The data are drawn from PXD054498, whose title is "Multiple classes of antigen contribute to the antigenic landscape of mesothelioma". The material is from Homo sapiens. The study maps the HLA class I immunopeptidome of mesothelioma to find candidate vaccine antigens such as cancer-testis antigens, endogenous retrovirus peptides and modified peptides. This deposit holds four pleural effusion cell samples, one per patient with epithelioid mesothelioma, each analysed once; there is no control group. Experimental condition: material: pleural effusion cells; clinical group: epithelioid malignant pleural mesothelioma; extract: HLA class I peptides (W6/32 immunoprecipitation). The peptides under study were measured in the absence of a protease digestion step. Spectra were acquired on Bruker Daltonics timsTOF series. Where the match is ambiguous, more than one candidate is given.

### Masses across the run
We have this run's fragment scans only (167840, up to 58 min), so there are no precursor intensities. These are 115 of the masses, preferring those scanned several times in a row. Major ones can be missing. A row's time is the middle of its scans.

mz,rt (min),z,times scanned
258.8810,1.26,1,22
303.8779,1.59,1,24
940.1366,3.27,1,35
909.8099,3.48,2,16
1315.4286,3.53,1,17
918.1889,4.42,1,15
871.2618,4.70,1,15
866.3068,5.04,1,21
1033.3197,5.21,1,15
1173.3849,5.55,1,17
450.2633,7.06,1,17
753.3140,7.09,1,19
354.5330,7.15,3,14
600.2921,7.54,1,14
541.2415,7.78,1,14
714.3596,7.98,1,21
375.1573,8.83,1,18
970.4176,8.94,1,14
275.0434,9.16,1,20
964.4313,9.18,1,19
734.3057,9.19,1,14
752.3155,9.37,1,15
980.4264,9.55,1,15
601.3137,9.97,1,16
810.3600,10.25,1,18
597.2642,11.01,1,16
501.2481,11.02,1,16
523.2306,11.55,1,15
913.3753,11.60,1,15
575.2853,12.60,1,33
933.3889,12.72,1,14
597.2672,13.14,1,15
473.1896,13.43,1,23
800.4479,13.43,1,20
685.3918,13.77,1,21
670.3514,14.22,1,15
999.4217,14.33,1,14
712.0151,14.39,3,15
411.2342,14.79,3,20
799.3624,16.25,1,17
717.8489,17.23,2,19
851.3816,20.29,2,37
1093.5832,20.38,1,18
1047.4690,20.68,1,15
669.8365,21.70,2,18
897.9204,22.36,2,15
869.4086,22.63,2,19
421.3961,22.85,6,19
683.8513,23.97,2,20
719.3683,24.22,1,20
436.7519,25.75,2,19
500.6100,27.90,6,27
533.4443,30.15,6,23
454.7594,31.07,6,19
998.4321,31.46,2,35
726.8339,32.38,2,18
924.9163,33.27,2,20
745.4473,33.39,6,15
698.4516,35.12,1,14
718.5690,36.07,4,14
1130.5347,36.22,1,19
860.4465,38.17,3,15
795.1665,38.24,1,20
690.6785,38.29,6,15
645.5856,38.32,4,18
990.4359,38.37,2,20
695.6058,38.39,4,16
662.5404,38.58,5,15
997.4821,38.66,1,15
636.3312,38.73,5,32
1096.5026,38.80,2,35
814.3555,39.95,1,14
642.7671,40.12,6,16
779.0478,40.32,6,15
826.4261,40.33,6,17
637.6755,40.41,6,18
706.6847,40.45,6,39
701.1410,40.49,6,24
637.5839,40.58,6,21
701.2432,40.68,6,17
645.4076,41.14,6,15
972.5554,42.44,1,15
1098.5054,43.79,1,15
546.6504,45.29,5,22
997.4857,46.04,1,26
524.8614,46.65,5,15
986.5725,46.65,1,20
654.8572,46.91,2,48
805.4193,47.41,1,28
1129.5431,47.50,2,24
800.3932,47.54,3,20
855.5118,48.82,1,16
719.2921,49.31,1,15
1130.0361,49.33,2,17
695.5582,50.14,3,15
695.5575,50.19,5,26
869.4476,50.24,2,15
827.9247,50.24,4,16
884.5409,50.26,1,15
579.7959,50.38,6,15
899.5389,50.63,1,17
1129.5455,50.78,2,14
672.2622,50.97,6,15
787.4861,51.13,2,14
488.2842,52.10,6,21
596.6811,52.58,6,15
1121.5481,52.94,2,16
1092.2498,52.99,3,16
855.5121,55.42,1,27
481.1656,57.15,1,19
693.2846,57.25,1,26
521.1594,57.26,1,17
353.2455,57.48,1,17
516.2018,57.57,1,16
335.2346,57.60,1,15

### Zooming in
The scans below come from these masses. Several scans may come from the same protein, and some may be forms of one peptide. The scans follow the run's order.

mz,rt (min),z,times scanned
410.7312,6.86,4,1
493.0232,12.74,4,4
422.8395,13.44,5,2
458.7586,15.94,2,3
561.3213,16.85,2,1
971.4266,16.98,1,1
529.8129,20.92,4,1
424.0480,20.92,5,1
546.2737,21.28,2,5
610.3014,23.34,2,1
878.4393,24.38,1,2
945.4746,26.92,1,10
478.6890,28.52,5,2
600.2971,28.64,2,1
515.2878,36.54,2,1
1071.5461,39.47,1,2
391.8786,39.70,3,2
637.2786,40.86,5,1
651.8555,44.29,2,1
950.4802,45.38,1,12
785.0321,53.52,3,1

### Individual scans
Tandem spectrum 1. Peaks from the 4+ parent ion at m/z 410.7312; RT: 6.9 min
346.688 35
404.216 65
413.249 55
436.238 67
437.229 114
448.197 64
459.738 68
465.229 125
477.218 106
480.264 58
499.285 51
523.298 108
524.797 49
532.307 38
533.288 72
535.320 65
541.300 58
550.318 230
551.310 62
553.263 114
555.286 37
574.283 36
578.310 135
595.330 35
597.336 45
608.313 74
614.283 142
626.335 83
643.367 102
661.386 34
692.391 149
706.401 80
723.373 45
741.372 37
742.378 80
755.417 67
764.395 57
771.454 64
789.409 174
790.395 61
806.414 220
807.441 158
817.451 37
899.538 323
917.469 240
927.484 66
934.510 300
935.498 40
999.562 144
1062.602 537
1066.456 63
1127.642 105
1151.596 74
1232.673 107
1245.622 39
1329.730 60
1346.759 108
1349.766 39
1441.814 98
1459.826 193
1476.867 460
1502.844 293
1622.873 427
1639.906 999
Ions assigned: {"553.263": "y4", "806.414": "y6 +PR", "934.510": "y7 +K", "1062.602": "y8 +K", "1346.759": "y11 +NGI", "1502.844": "y12 +R", "465.229": "b4", "578.310": "b5 +I", "706.401": "b6 +K", "917.469": "y7-NH3", "523.298": "y8-NH3(2+)", "1329.730": "y11-NH3", "448.197": "b4-NH3", "535.320": "b9-H2O(2+)", "643.367": "b11-NH3(2+)", "1441.814": "b12-NH3", "437.229": "a4", "550.318": "a5", "1639.906": "precursor", "413.249": "int(NGIK)", "935.498": "y7 13C"}
Possible identities:
#1 HRNGIKKPRSQRY	99%

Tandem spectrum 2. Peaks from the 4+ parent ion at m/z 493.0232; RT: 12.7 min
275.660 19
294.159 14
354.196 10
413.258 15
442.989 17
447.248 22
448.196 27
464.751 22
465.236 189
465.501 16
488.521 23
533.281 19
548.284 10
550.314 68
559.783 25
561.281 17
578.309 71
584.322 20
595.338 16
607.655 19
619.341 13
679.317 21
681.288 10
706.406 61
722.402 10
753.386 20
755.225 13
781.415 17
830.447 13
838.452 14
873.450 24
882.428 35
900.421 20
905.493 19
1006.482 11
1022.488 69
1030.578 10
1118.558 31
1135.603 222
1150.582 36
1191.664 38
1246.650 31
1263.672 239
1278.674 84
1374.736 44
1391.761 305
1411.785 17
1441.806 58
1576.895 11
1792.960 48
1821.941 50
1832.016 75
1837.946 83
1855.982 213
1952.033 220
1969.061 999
Relative to scan 1, the neutral mass is about 329.17 Da heavier. Recurring here: that scan's b4, b5 and b6. Shifted by that mass: that scan's y4 to 882.428 (y7 here), y6 to 1135.603 (y9 here), y7 to 1263.672 (y10 here), y8 to 1391.761 (y11 here), y12 to 1832.016 (y15 here).
Ions assigned: {"882.428": "y7", "1135.603": "y9 +PR", "1263.672": "y10 +K", "1391.761": "y11 +K", "781.415": "y13(2+) +GI", "838.452": "y14(2+) +N", "1832.016": "y15 +R", "294.159": "b2 +HR", "465.236": "b4 +NG", "578.309": "b5 +I", "706.406": "b6 +K", "584.322": "b14(3+)", "1837.946": "b15 +S", "1118.558": "y9-NH3", "559.783": "y9-NH3(2+)", "1246.650": "y10-NH3", "1374.736": "y11-NH3", "448.196": "b4-NH3", "561.281": "b5-NH3", "1441.806": "b12-NH3", "550.314": "a5", "488.521": "precursor-H2O(4+)", "1969.061": "precursor"}
Possible identities:
#1 HRNGIKKPRSQRYESL	99%

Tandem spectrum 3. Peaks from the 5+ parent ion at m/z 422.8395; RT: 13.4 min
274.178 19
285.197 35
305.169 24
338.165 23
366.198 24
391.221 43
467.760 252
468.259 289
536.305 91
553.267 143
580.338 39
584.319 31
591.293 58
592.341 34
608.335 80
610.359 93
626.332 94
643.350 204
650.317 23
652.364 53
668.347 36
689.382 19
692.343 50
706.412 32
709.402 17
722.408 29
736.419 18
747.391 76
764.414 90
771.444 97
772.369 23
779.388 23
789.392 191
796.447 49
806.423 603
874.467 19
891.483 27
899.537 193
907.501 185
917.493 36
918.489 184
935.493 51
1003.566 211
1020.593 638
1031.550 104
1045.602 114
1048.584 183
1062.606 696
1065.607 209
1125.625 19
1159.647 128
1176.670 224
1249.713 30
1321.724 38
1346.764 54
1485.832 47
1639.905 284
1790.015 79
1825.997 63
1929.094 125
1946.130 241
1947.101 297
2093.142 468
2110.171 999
Against scan 1, the neutral mass is about 470.27 Da heavier. Shared peaks include scan 1's y4, y6, y8 and y11. Shifted by that mass: scan 1's b4 to 935.493 (b7 here), b5 to 1048.584 (b8 here), b6 to 1176.670 (b9 here).
Ions assigned: {"553.267": "y4", "806.423": "y6 +PR", "467.760": "y7(2+) +K", "1062.606": "y8 +K", "1346.764": "y11 +NGI", "1639.905": "y13 +HR", "1825.997": "y14 +W", "285.197": "b2 +RK", "608.335": "b4 +WH", "764.414": "b5 +R", "935.493": "b7 +NG", "468.259": "b7(2+)", "1048.584": "b8 +I", "1176.670": "b9 +K", "1929.094": "b15", "692.343": "y5-NH3", "789.392": "y6-NH3", "1045.602": "y8-NH3", "1485.832": "y12-NH3", "591.293": "b4-NH3", "747.391": "b5-NH3", "917.493": "b7-H2O", "918.489": "b7-NH3", "1031.550": "b8-NH3", "1159.647": "b9-NH3", "580.338": "b9-NH3(2+)", "907.501": "a7", "1020.593": "a8", "2110.171": "precursor"}
Possible identities:
#1 RKWHRNGIKKPRSQRY	99%

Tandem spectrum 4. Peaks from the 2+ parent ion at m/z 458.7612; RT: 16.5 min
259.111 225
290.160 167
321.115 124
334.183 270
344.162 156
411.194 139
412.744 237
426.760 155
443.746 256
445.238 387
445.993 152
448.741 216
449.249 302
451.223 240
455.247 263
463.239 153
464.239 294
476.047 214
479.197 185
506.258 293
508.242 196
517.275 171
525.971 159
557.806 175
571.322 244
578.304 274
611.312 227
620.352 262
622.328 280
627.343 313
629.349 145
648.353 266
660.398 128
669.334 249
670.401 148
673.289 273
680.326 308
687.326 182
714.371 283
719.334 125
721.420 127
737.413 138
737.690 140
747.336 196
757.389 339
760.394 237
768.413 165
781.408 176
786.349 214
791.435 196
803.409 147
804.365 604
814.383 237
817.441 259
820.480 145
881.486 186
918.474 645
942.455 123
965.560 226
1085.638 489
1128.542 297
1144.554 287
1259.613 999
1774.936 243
Ions assigned: no ion series assigned
Possible identities: none found

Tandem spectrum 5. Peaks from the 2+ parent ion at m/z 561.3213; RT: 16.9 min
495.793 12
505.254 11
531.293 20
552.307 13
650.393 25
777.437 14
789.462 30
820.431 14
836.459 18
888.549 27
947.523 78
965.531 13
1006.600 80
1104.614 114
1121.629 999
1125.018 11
Ions assigned: {"650.393": "y5", "1006.600": "y8 +TVR", "947.523": "b8", "789.462": "y6-NH3", "888.549": "y7-NH3", "552.307": "precursor-H2O(2+)", "1121.629": "precursor"}
Possible identities:
#1 DTVRSFLKR	90%

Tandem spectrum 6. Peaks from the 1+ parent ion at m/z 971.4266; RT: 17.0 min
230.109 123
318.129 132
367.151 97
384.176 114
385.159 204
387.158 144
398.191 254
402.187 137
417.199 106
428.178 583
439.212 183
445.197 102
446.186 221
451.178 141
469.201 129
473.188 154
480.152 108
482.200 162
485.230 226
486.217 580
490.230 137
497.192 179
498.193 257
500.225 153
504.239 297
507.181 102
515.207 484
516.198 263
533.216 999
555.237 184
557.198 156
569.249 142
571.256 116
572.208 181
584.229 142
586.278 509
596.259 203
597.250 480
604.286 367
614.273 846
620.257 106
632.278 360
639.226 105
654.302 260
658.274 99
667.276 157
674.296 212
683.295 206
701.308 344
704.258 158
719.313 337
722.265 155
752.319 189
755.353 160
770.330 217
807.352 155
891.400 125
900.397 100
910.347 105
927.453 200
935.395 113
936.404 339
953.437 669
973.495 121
Ions assigned: {"439.212": "y4", "654.302": "y6 +QS", "755.353": "y7 +T", "318.129": "b3 +SET", "446.186": "b4 +Q", "533.216": "b5 +S", "632.278": "b6 +V", "719.313": "b7 +S", "428.178": "b4-H2O", "515.207": "b5-H2O", "516.198": "b5-NH3", "614.273": "b6-H2O", "701.308": "b7-H2O", "604.286": "a6", "953.437": "precursor-H2O"}
Possible identities:
#1 SETQSVSSF	99%

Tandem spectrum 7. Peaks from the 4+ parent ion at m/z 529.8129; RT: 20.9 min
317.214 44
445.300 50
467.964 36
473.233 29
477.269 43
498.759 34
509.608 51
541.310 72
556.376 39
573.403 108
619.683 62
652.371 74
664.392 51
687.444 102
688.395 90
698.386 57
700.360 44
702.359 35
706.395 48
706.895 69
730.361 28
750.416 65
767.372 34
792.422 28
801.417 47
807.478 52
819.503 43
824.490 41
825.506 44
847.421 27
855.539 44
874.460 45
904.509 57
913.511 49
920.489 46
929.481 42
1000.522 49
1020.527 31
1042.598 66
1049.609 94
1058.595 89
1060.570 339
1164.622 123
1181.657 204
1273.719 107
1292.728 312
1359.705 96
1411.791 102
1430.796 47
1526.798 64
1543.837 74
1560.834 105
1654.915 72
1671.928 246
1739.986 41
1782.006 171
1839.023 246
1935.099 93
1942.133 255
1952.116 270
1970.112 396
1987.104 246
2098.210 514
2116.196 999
Ions assigned: {"317.214": "y3 +GLK", "445.300": "y4 +K", "573.403": "y5 +K", "687.444": "y6 +N", "824.490": "y7 +H", "1164.622": "b9", "1292.728": "b10 +K", "477.269": "b11(3+) +H", "1543.837": "b12 +N", "1671.928": "b13 +K", "619.683": "b15(3+) +KG", "1970.112": "b16 +L", "556.376": "y5-NH3", "807.478": "y7-NH3", "801.417": "b6-NH3", "1411.791": "b11-H2O", "706.395": "b11-H2O(2+)", "706.895": "b11-NH3(2+)", "1526.798": "b12-NH3", "1654.915": "b13-NH3", "1782.006": "b14-H2O", "1839.023": "b15-H2O", "920.489": "b15-NH3(2+)", "1952.116": "b16-H2O", "1942.133": "a16", "2116.196": "precursor"}
Possible identities:
#1 FLRNMRFAKKHNKKGLK	99%

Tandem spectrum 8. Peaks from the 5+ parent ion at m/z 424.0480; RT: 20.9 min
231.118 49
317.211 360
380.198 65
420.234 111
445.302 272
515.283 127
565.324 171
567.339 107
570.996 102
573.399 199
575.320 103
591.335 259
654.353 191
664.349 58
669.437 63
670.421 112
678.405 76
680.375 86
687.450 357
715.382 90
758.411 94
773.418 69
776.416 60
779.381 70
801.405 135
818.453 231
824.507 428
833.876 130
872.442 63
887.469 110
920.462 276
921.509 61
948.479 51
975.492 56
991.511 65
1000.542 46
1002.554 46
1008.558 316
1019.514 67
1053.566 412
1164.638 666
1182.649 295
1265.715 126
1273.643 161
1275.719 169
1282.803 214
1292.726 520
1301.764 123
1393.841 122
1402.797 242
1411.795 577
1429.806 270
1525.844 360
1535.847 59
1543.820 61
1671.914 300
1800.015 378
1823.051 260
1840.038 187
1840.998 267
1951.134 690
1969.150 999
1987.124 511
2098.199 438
Same neutral mass as scan 7, at another charge and at about the same time. Shared peaks include that scan's b10, b12, b13, y3, y4, y5, y6 and y7.
Ions assigned: {"317.211": "y3 +GLK", "445.302": "y4 +K", "573.399": "y5 +K", "687.450": "y6 +N", "824.507": "y7 +H", "567.339": "y14(3+)", "1969.150": "y16 +LR", "818.453": "b6", "1164.638": "b9 +FAK", "1292.726": "b10 +K", "1429.806": "b11 +H", "715.382": "b11(2+)", "1543.820": "b12 +N", "515.283": "b12(3+)", "1671.914": "b13 +K", "1800.015": "b14 +K", "670.421": "y6-NH3", "801.405": "b6-NH3", "948.479": "b7-NH3", "1019.514": "b8-NH3", "1275.719": "b10-NH3", "1411.795": "b11-H2O", "1525.844": "b12-H2O", "1840.038": "b15-NH3", "380.198": "int(KHN)"}
Possible identities:
#1 FLRNMRFAKKHNKKGLK	99%

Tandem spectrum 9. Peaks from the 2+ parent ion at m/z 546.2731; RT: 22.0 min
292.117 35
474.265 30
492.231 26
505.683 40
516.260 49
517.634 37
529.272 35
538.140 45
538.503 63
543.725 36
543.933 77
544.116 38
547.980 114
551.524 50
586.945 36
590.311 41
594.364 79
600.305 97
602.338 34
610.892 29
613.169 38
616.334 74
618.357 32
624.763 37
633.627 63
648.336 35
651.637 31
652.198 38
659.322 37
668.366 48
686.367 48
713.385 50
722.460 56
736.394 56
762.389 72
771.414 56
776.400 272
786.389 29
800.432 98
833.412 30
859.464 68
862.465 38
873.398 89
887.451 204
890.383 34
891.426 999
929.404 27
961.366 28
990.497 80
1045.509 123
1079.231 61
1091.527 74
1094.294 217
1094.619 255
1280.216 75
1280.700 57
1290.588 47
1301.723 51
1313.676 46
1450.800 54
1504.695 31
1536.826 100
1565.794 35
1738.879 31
Ions assigned: {"492.231": "y4", "648.336": "y5 +R", "776.400": "y6 +Q", "891.426": "y7 +D", "990.497": "y8 +V", "600.305": "b5", "713.385": "b6 +L", "800.432": "b7 +S", "887.451": "b8 +S", "873.398": "y7-H2O", "859.464": "a8", "1091.527": "precursor"}
Possible identities:
#1 TVDQRLSSW	99%

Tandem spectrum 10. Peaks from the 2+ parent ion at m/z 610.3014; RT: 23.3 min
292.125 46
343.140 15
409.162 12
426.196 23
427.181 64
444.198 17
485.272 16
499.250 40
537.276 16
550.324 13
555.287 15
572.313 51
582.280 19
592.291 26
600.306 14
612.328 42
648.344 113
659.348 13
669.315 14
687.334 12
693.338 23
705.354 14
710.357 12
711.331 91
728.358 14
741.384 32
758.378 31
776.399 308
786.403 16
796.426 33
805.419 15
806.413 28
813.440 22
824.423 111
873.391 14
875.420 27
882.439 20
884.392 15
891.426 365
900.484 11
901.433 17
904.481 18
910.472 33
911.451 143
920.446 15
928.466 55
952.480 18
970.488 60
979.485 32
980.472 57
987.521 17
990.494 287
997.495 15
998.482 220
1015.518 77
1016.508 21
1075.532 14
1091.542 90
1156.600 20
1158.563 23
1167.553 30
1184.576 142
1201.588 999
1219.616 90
Relative to scan 9, the neutral mass is about 128.06 Da heavier. Recurring here: scan 9's y5, y6, y7 and y8. Moved by the same mass: scan 9's b5 to 728.358 (b6 here), b8 to 1015.518 (b9 here).
Ions assigned: {"292.125": "y2 +SW", "648.344": "y5 +RLS", "776.399": "y6 +Q", "891.426": "y7 +D", "990.494": "y8 +V", "1091.542": "y9 +T", "444.198": "b4", "728.358": "b6 +QR", "928.466": "b8 +LS", "1015.518": "b9 +S", "758.378": "y6-H2O", "873.391": "y7-H2O", "537.276": "y9-H2O(2+)", "426.196": "b4-H2O", "427.181": "b4-NH3", "710.357": "b6-H2O", "711.331": "b6-NH3", "824.423": "b7-NH3", "910.472": "b8-H2O", "911.451": "b8-NH3", "997.495": "b9-H2O", "998.482": "b9-NH3", "499.250": "b9-H2O(2+)", "900.484": "a8", "987.521": "a9", "485.272": "int(QRLS)", "1016.508": "b9 13C"}
Possible identities:
#1 QTVDQRLSSW	99%

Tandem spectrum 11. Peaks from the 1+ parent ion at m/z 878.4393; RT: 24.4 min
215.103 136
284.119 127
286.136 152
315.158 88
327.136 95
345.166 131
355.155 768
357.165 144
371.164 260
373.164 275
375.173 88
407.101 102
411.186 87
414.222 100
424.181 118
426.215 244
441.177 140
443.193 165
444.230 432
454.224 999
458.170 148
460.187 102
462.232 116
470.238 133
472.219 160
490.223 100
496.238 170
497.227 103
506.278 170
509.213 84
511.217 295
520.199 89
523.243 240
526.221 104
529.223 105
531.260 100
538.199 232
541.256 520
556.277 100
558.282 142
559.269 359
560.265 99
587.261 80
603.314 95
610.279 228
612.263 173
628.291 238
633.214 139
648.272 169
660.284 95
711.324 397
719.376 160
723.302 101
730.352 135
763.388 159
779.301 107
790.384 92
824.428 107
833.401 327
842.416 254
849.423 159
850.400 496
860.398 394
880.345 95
Ions assigned: {"506.278": "y5", "215.103": "b2 +DV", "286.136": "b3 +A", "373.164": "b4 +S", "559.269": "b6 +VS", "355.155": "b4-H2O", "454.224": "b5-H2O", "541.256": "b6-H2O", "628.291": "b7-H2O", "560.265": "b6 13C"}
Possible identities:
#1 DVASVSSTL	98%

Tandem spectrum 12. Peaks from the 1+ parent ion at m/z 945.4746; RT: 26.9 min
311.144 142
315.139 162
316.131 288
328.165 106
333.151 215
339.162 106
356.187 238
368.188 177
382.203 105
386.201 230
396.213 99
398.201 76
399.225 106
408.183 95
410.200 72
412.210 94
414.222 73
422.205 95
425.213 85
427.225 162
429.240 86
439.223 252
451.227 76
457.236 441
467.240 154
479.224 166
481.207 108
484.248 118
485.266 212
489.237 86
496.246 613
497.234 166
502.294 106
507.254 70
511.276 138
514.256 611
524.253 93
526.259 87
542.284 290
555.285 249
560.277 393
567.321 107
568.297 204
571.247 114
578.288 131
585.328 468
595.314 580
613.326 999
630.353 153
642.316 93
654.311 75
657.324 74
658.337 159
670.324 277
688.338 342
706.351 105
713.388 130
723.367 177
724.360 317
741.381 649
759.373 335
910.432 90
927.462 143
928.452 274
Ions assigned: {"333.151": "y2 +QW", "489.237": "y4 +GV", "560.277": "y5 +A", "688.338": "y6 +Q", "759.373": "y7 +A", "386.201": "b4", "457.236": "b5 +A", "514.256": "b6 +G", "613.326": "b7 +V", "741.381": "b8 +Q", "315.139": "y2-H2O", "368.188": "b4-H2O", "439.223": "b5-H2O", "496.246": "b6-H2O", "497.234": "b6-NH3", "595.314": "b7-H2O", "723.367": "b8-H2O", "724.360": "b8-NH3", "429.240": "a5", "585.328": "a7", "713.388": "a8", "927.462": "precursor-H2O", "928.452": "precursor-NH3", "356.187": "int(QAGV)"}
Possible identities:
#1 SVAQAGVQW	99%

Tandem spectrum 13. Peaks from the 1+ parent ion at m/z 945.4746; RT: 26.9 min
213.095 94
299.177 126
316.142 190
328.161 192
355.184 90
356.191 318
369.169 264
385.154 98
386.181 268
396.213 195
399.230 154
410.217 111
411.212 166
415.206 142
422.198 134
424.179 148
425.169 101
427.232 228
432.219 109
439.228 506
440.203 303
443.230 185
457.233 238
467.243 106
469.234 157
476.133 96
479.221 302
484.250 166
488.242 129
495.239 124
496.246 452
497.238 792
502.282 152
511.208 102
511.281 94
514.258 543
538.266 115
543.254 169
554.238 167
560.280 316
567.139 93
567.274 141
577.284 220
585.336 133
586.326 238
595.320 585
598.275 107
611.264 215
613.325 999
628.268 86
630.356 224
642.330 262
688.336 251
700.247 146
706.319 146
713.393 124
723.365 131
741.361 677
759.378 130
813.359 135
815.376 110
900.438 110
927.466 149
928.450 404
Ions assigned: {"432.219": "y3 +VQW", "356.191": "b3 +LNQ", "457.233": "b4 +T", "514.258": "b5 +G", "613.325": "b6 +V", "815.376": "y7-NH3", "439.228": "b4-H2O", "440.203": "b4-NH3", "496.246": "b5-H2O", "497.238": "b5-NH3", "595.320": "b6-H2O", "723.365": "b7-H2O", "585.336": "a6", "927.466": "precursor-H2O", "928.450": "precursor-NH3"}
Possible identities:
#1 LNQTGVQW	60%
#2 SVAQAGVQW	25%
More than one peptide fits the precursor and some of the fragments.

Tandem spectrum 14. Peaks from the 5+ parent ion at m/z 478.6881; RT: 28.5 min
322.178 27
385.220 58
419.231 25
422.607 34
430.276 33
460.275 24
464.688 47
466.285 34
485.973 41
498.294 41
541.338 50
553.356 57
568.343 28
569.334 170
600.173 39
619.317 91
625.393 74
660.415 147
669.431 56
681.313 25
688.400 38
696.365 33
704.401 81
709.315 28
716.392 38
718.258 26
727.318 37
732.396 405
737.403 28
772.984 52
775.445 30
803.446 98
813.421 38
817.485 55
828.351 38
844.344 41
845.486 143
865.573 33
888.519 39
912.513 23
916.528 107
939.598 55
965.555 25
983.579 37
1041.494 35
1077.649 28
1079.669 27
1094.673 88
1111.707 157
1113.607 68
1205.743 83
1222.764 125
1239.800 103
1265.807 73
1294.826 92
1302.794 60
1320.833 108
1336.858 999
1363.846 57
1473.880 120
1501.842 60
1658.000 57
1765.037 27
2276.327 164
Ions assigned: {"430.276": "y4", "1111.707": "y10", "1239.800": "y11 +K", "1336.858": "y12 +P", "1473.880": "y13 +H", "772.984": "y14(2+) +A", "1658.000": "y15 +I", "553.356": "y15(3+)", "2276.327": "y20", "385.220": "b3 +LDR", "498.294": "b4 +L", "569.334": "b5 +A", "732.396": "b6 +Y", "845.486": "b7 +I", "916.528": "b8 +A", "1094.673": "y10-NH3", "1222.764": "y11-NH3", "660.415": "y12-NH3(2+)", "716.392": "b13-NH3(2+)", "541.338": "a5", "704.401": "a6", "817.485": "a7", "888.519": "a8", "419.231": "int(AYIA)"}
Possible identities:
#1 LDRLAYIAHPKLGKRARARIA	99%

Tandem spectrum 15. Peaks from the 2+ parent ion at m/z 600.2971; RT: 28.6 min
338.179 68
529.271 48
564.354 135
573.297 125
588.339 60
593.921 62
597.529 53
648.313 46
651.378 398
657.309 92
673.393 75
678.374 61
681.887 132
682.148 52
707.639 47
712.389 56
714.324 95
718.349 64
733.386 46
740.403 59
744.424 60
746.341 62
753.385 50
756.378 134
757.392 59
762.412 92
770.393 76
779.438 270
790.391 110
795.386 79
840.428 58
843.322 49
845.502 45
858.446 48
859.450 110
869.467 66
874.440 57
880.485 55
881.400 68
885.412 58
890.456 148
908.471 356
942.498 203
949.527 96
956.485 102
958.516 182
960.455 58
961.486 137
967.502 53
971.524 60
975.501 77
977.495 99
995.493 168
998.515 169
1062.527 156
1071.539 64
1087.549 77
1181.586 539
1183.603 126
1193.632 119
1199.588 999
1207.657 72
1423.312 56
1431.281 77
Ions assigned: {"746.341": "y6", "874.440": "y7 +K", "961.486": "y8 +S", "1062.527": "y9 +T", "648.313": "b6", "795.386": "b7 +F", "908.471": "b8 +L", "995.493": "b9 +S", "573.297": "b5-H2O", "890.456": "b8-H2O", "977.495": "b9-H2O", "967.502": "a9", "1199.588": "precursor"}
Possible identities:
#1 HTSKHGFLSW	99%
Looks chimeric with: EEYQSLIRY (2+, m/z 600.79): y2 338.179, y5 651.378, y6 779.438, y7 942.498, y8 1071.539

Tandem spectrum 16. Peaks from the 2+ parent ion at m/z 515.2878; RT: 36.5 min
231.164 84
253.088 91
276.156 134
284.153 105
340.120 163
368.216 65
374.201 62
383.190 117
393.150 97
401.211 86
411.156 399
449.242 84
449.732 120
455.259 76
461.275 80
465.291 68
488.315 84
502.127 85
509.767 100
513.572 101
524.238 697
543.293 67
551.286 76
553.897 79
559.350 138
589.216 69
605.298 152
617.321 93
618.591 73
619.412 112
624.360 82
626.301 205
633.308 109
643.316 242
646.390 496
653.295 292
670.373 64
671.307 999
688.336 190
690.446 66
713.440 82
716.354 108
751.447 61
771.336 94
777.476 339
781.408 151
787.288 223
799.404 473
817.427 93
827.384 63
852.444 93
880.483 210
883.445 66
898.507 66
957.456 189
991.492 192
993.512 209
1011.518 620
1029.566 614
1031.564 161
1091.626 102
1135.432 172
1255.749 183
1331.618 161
Ions assigned: {"231.164": "y2 +VL", "619.412": "y5 +LFK", "690.446": "y6 +A", "777.476": "y7 +S", "253.088": "b2 +DH", "340.120": "b3 +S", "411.156": "b4 +A", "524.238": "b5 +L", "671.307": "b6 +F", "799.404": "b7 +K", "449.732": "b8(2+) +V", "488.315": "y4-H2O", "393.150": "b4-H2O", "653.295": "b6-H2O", "781.408": "b7-H2O", "643.316": "a6", "1029.566": "precursor"}
Possible identities:
#1 DHSALFKVL	99%

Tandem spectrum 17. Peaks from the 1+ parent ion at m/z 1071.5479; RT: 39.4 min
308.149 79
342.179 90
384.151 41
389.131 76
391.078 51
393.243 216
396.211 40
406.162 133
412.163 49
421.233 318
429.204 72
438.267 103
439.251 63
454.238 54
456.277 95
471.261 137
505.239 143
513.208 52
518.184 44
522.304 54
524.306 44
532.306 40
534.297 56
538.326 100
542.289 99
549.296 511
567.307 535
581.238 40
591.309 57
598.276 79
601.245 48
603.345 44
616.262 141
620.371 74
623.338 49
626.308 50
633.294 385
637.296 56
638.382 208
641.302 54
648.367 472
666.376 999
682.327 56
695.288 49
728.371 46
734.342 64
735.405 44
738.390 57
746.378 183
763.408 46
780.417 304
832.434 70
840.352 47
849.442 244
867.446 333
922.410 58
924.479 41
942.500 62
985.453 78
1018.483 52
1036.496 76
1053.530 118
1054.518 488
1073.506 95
Ions assigned: {"406.162": "y3 +NSW", "505.239": "y4 +V", "633.294": "y5 +Q", "746.378": "y6 +I", "942.500": "y8 +PV", "439.251": "b4", "567.307": "b5 +Q", "666.376": "b6 +V", "780.417": "b7 +N", "867.446": "b8 +S", "616.262": "y5-NH3", "728.371": "y6-H2O", "924.479": "y8-H2O", "549.296": "b5-H2O", "648.367": "b6-H2O", "849.442": "b8-H2O", "638.382": "a6", "1053.530": "precursor-H2O", "1054.518": "precursor-NH3", "342.179": "int(QVN)", "429.204": "int(QVNS)", "438.267": "int(PVIQ)"}
Possible identities:
#1 EPVIQVNSW	99%

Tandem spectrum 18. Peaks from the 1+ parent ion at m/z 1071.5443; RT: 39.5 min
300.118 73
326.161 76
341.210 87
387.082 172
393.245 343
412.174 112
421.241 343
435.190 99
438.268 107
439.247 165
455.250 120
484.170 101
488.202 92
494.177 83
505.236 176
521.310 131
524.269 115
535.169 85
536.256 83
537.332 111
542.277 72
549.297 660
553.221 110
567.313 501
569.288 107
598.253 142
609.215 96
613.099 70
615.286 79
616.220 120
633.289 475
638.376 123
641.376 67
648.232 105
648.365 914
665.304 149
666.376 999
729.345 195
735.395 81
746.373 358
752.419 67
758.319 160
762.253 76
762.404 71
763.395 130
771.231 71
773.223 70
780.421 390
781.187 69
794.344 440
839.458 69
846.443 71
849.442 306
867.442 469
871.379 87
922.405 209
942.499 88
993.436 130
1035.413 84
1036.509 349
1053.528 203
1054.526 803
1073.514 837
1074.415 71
The same precursor as scan 17 and at about the same time. Recurring here: that scan's b5, b6, b7, b8, y4, y5, y6 and y8.
Ions assigned: {"505.236": "y4", "633.289": "y5 +Q", "746.373": "y6 +I", "942.499": "y8 +PV", "326.161": "b3 +EPV", "439.247": "b4 +I", "567.313": "b5 +Q", "666.376": "b6 +V", "780.421": "b7 +N", "867.442": "b8 +S", "488.202": "y4-NH3", "615.286": "y5-H2O", "729.345": "y6-NH3", "421.241": "b4-H2O", "549.297": "b5-H2O", "648.365": "b6-H2O", "762.404": "b7-H2O", "763.395": "b7-NH3", "849.442": "b8-H2O", "638.376": "a6", "752.419": "a7", "839.458": "a8", "1053.528": "precursor-H2O", "1054.526": "precursor-NH3", "341.210": "int(VIQ)", "438.268": "int(PVIQ)", "455.250": "int(IQVN)", "537.332": "int(PVIQV)"}
Possible identities:
#1 EPVIQVNSW	99%

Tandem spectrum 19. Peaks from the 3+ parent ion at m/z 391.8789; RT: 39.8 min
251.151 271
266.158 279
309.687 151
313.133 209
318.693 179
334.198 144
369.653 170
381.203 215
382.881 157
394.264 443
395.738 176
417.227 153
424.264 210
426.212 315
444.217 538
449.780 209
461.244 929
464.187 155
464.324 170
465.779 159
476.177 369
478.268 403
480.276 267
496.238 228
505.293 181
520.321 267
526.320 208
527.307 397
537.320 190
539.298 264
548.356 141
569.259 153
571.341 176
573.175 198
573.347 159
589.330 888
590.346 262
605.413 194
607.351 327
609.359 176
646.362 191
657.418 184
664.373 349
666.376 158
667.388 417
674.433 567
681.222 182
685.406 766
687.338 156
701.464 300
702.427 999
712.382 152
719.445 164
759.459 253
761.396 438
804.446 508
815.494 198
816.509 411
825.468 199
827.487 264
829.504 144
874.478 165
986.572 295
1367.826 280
Ions assigned: no ion series assigned
Possible identities: not identified

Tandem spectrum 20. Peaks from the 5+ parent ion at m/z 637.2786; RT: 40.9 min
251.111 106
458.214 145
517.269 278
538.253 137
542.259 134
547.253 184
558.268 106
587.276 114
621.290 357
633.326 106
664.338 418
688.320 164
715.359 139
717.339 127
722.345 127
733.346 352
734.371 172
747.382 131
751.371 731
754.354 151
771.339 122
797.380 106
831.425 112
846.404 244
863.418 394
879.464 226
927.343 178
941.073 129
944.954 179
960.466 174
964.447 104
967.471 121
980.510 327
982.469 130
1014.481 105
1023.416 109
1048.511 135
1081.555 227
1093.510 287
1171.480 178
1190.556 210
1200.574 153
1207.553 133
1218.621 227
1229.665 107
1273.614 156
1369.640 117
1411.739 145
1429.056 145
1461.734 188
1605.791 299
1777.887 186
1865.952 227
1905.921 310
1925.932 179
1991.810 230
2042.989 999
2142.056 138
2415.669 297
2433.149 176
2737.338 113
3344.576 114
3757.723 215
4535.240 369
Ions assigned: no ion series assigned
Possible identities: unidentified

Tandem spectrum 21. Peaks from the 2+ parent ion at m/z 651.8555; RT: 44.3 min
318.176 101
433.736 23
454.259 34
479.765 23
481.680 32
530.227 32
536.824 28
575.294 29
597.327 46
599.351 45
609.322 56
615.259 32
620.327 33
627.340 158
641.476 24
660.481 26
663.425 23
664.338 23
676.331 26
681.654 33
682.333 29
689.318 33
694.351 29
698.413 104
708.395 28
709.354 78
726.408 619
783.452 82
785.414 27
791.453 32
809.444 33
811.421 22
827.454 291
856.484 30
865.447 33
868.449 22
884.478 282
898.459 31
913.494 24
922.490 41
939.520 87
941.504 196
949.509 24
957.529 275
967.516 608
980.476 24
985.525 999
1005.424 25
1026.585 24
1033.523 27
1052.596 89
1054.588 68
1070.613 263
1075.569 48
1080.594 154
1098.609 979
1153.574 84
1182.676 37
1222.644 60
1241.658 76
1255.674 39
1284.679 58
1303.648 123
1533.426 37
Ions assigned: {"318.176": "y2 +LW", "627.340": "b5", "726.408": "b6 +V", "827.454": "b7 +T", "884.478": "b8 +G", "985.525": "b9 +T", "1098.609": "b10 +L", "609.322": "b5-H2O", "708.395": "b6-H2O", "809.444": "b7-H2O", "433.736": "b8-H2O(2+)", "967.516": "b9-H2O", "1080.594": "b10-H2O", "599.351": "a5", "698.413": "a6", "856.484": "a8", "957.529": "a9", "1070.613": "a10"}
Possible identities:
#1 EVRELVTGTLW	90%
#2 GFITGEIGPILW	5%
More than one peptide fits the precursor and some of the fragments.

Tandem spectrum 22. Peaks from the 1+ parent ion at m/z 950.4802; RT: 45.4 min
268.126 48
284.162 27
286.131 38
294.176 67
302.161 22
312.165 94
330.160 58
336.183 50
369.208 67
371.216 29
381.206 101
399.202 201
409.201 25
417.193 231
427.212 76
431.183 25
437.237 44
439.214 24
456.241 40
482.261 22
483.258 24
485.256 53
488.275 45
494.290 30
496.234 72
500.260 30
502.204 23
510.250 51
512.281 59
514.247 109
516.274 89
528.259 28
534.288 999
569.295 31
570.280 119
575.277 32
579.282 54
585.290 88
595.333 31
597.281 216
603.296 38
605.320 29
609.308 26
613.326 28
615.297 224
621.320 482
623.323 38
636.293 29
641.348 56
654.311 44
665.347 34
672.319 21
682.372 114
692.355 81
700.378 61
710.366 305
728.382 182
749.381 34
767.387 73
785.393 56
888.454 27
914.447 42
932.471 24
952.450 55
Ions assigned: {"336.183": "y3 +LGF", "437.237": "y4 +T", "534.288": "y5 +P", "621.320": "y6 +S", "330.160": "b3 +DTI", "417.193": "b4 +S", "514.247": "b5 +P", "615.297": "b6 +T", "728.382": "b7 +L", "785.393": "b8 +G", "516.274": "y5-H2O", "603.296": "y6-H2O", "496.234": "b5-H2O", "597.281": "b6-H2O", "710.366": "b7-H2O", "767.387": "b8-H2O", "302.161": "a3", "700.378": "a7", "932.471": "precursor-H2O", "369.208": "int(PTLG)"}
Possible identities:
#1 DTISPTLGF	99%

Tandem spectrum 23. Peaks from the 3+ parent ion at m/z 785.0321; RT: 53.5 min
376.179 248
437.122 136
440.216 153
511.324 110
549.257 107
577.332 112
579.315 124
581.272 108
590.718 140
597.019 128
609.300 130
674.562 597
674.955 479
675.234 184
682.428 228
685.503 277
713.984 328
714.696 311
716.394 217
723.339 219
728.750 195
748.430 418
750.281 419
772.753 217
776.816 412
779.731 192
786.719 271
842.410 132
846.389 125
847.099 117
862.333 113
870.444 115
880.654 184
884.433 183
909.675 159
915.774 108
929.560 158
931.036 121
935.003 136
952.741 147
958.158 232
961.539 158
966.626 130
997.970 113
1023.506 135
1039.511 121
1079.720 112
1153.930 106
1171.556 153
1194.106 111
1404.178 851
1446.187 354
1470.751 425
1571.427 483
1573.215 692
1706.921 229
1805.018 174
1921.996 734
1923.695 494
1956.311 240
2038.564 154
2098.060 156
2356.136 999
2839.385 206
Ions assigned: no ion series assigned
Possible identities: none found

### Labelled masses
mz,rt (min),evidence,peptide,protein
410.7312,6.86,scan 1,HRNGIKKPRSQRY,RPL29
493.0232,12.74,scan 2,HRNGIKKPRSQRYESL,RPL29
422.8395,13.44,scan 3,RKWHRNGIKKPRSQRY,RPL29
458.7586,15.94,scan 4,no label,-
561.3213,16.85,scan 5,DTVRSFLKR,TBCB
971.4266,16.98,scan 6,SETQSVSSF,SH3BP5
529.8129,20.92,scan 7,FLRNMRFAKKHNKKGLK,RPL29
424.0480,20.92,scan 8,FLRNMRFAKKHNKKGLK,RPL29
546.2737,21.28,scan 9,TVDQRLSSW,CEP97
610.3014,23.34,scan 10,QTVDQRLSSW,CEP97
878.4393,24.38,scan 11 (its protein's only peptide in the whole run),DVASVSSTL,ZXDA (or a close relative) (rests on one peptide)
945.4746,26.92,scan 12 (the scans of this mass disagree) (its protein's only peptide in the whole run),SVAQAGVQW,C16orf89 (or a close relative) (rests on one peptide)
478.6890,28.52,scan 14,LDRLAYIAHPKLGKRARARIA,RPL29
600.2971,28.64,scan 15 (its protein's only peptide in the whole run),HTSKHGFLSW,STRA6 (rests on one peptide)
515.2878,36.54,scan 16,DHSALFKVL,KIFBP
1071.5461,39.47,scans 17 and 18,EPVIQVNSW,CEP97
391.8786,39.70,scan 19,no label,-
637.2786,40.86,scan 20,no label,-
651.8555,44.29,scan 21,EVRELVTGTLW,-
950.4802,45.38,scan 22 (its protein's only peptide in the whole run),DTISPTLGF,ARL2 (rests on one peptide)
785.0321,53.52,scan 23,no label,-

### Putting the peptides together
- Scans 1, 2, 3, 7, 8 and 14: 5 peptides of Large ribosomal subunit protein eL29 (RPL29, P47914). These scans cover residues 14-32, 39-55 and 93-113 of its 159 residues.
- Scans 9, 10, 17 and 18: 3 peptides of Centrosomal protein of 97 kDa (CEP97, Q8IW35). These scans cover residues 343-351 and 640-649 of its 865 residues.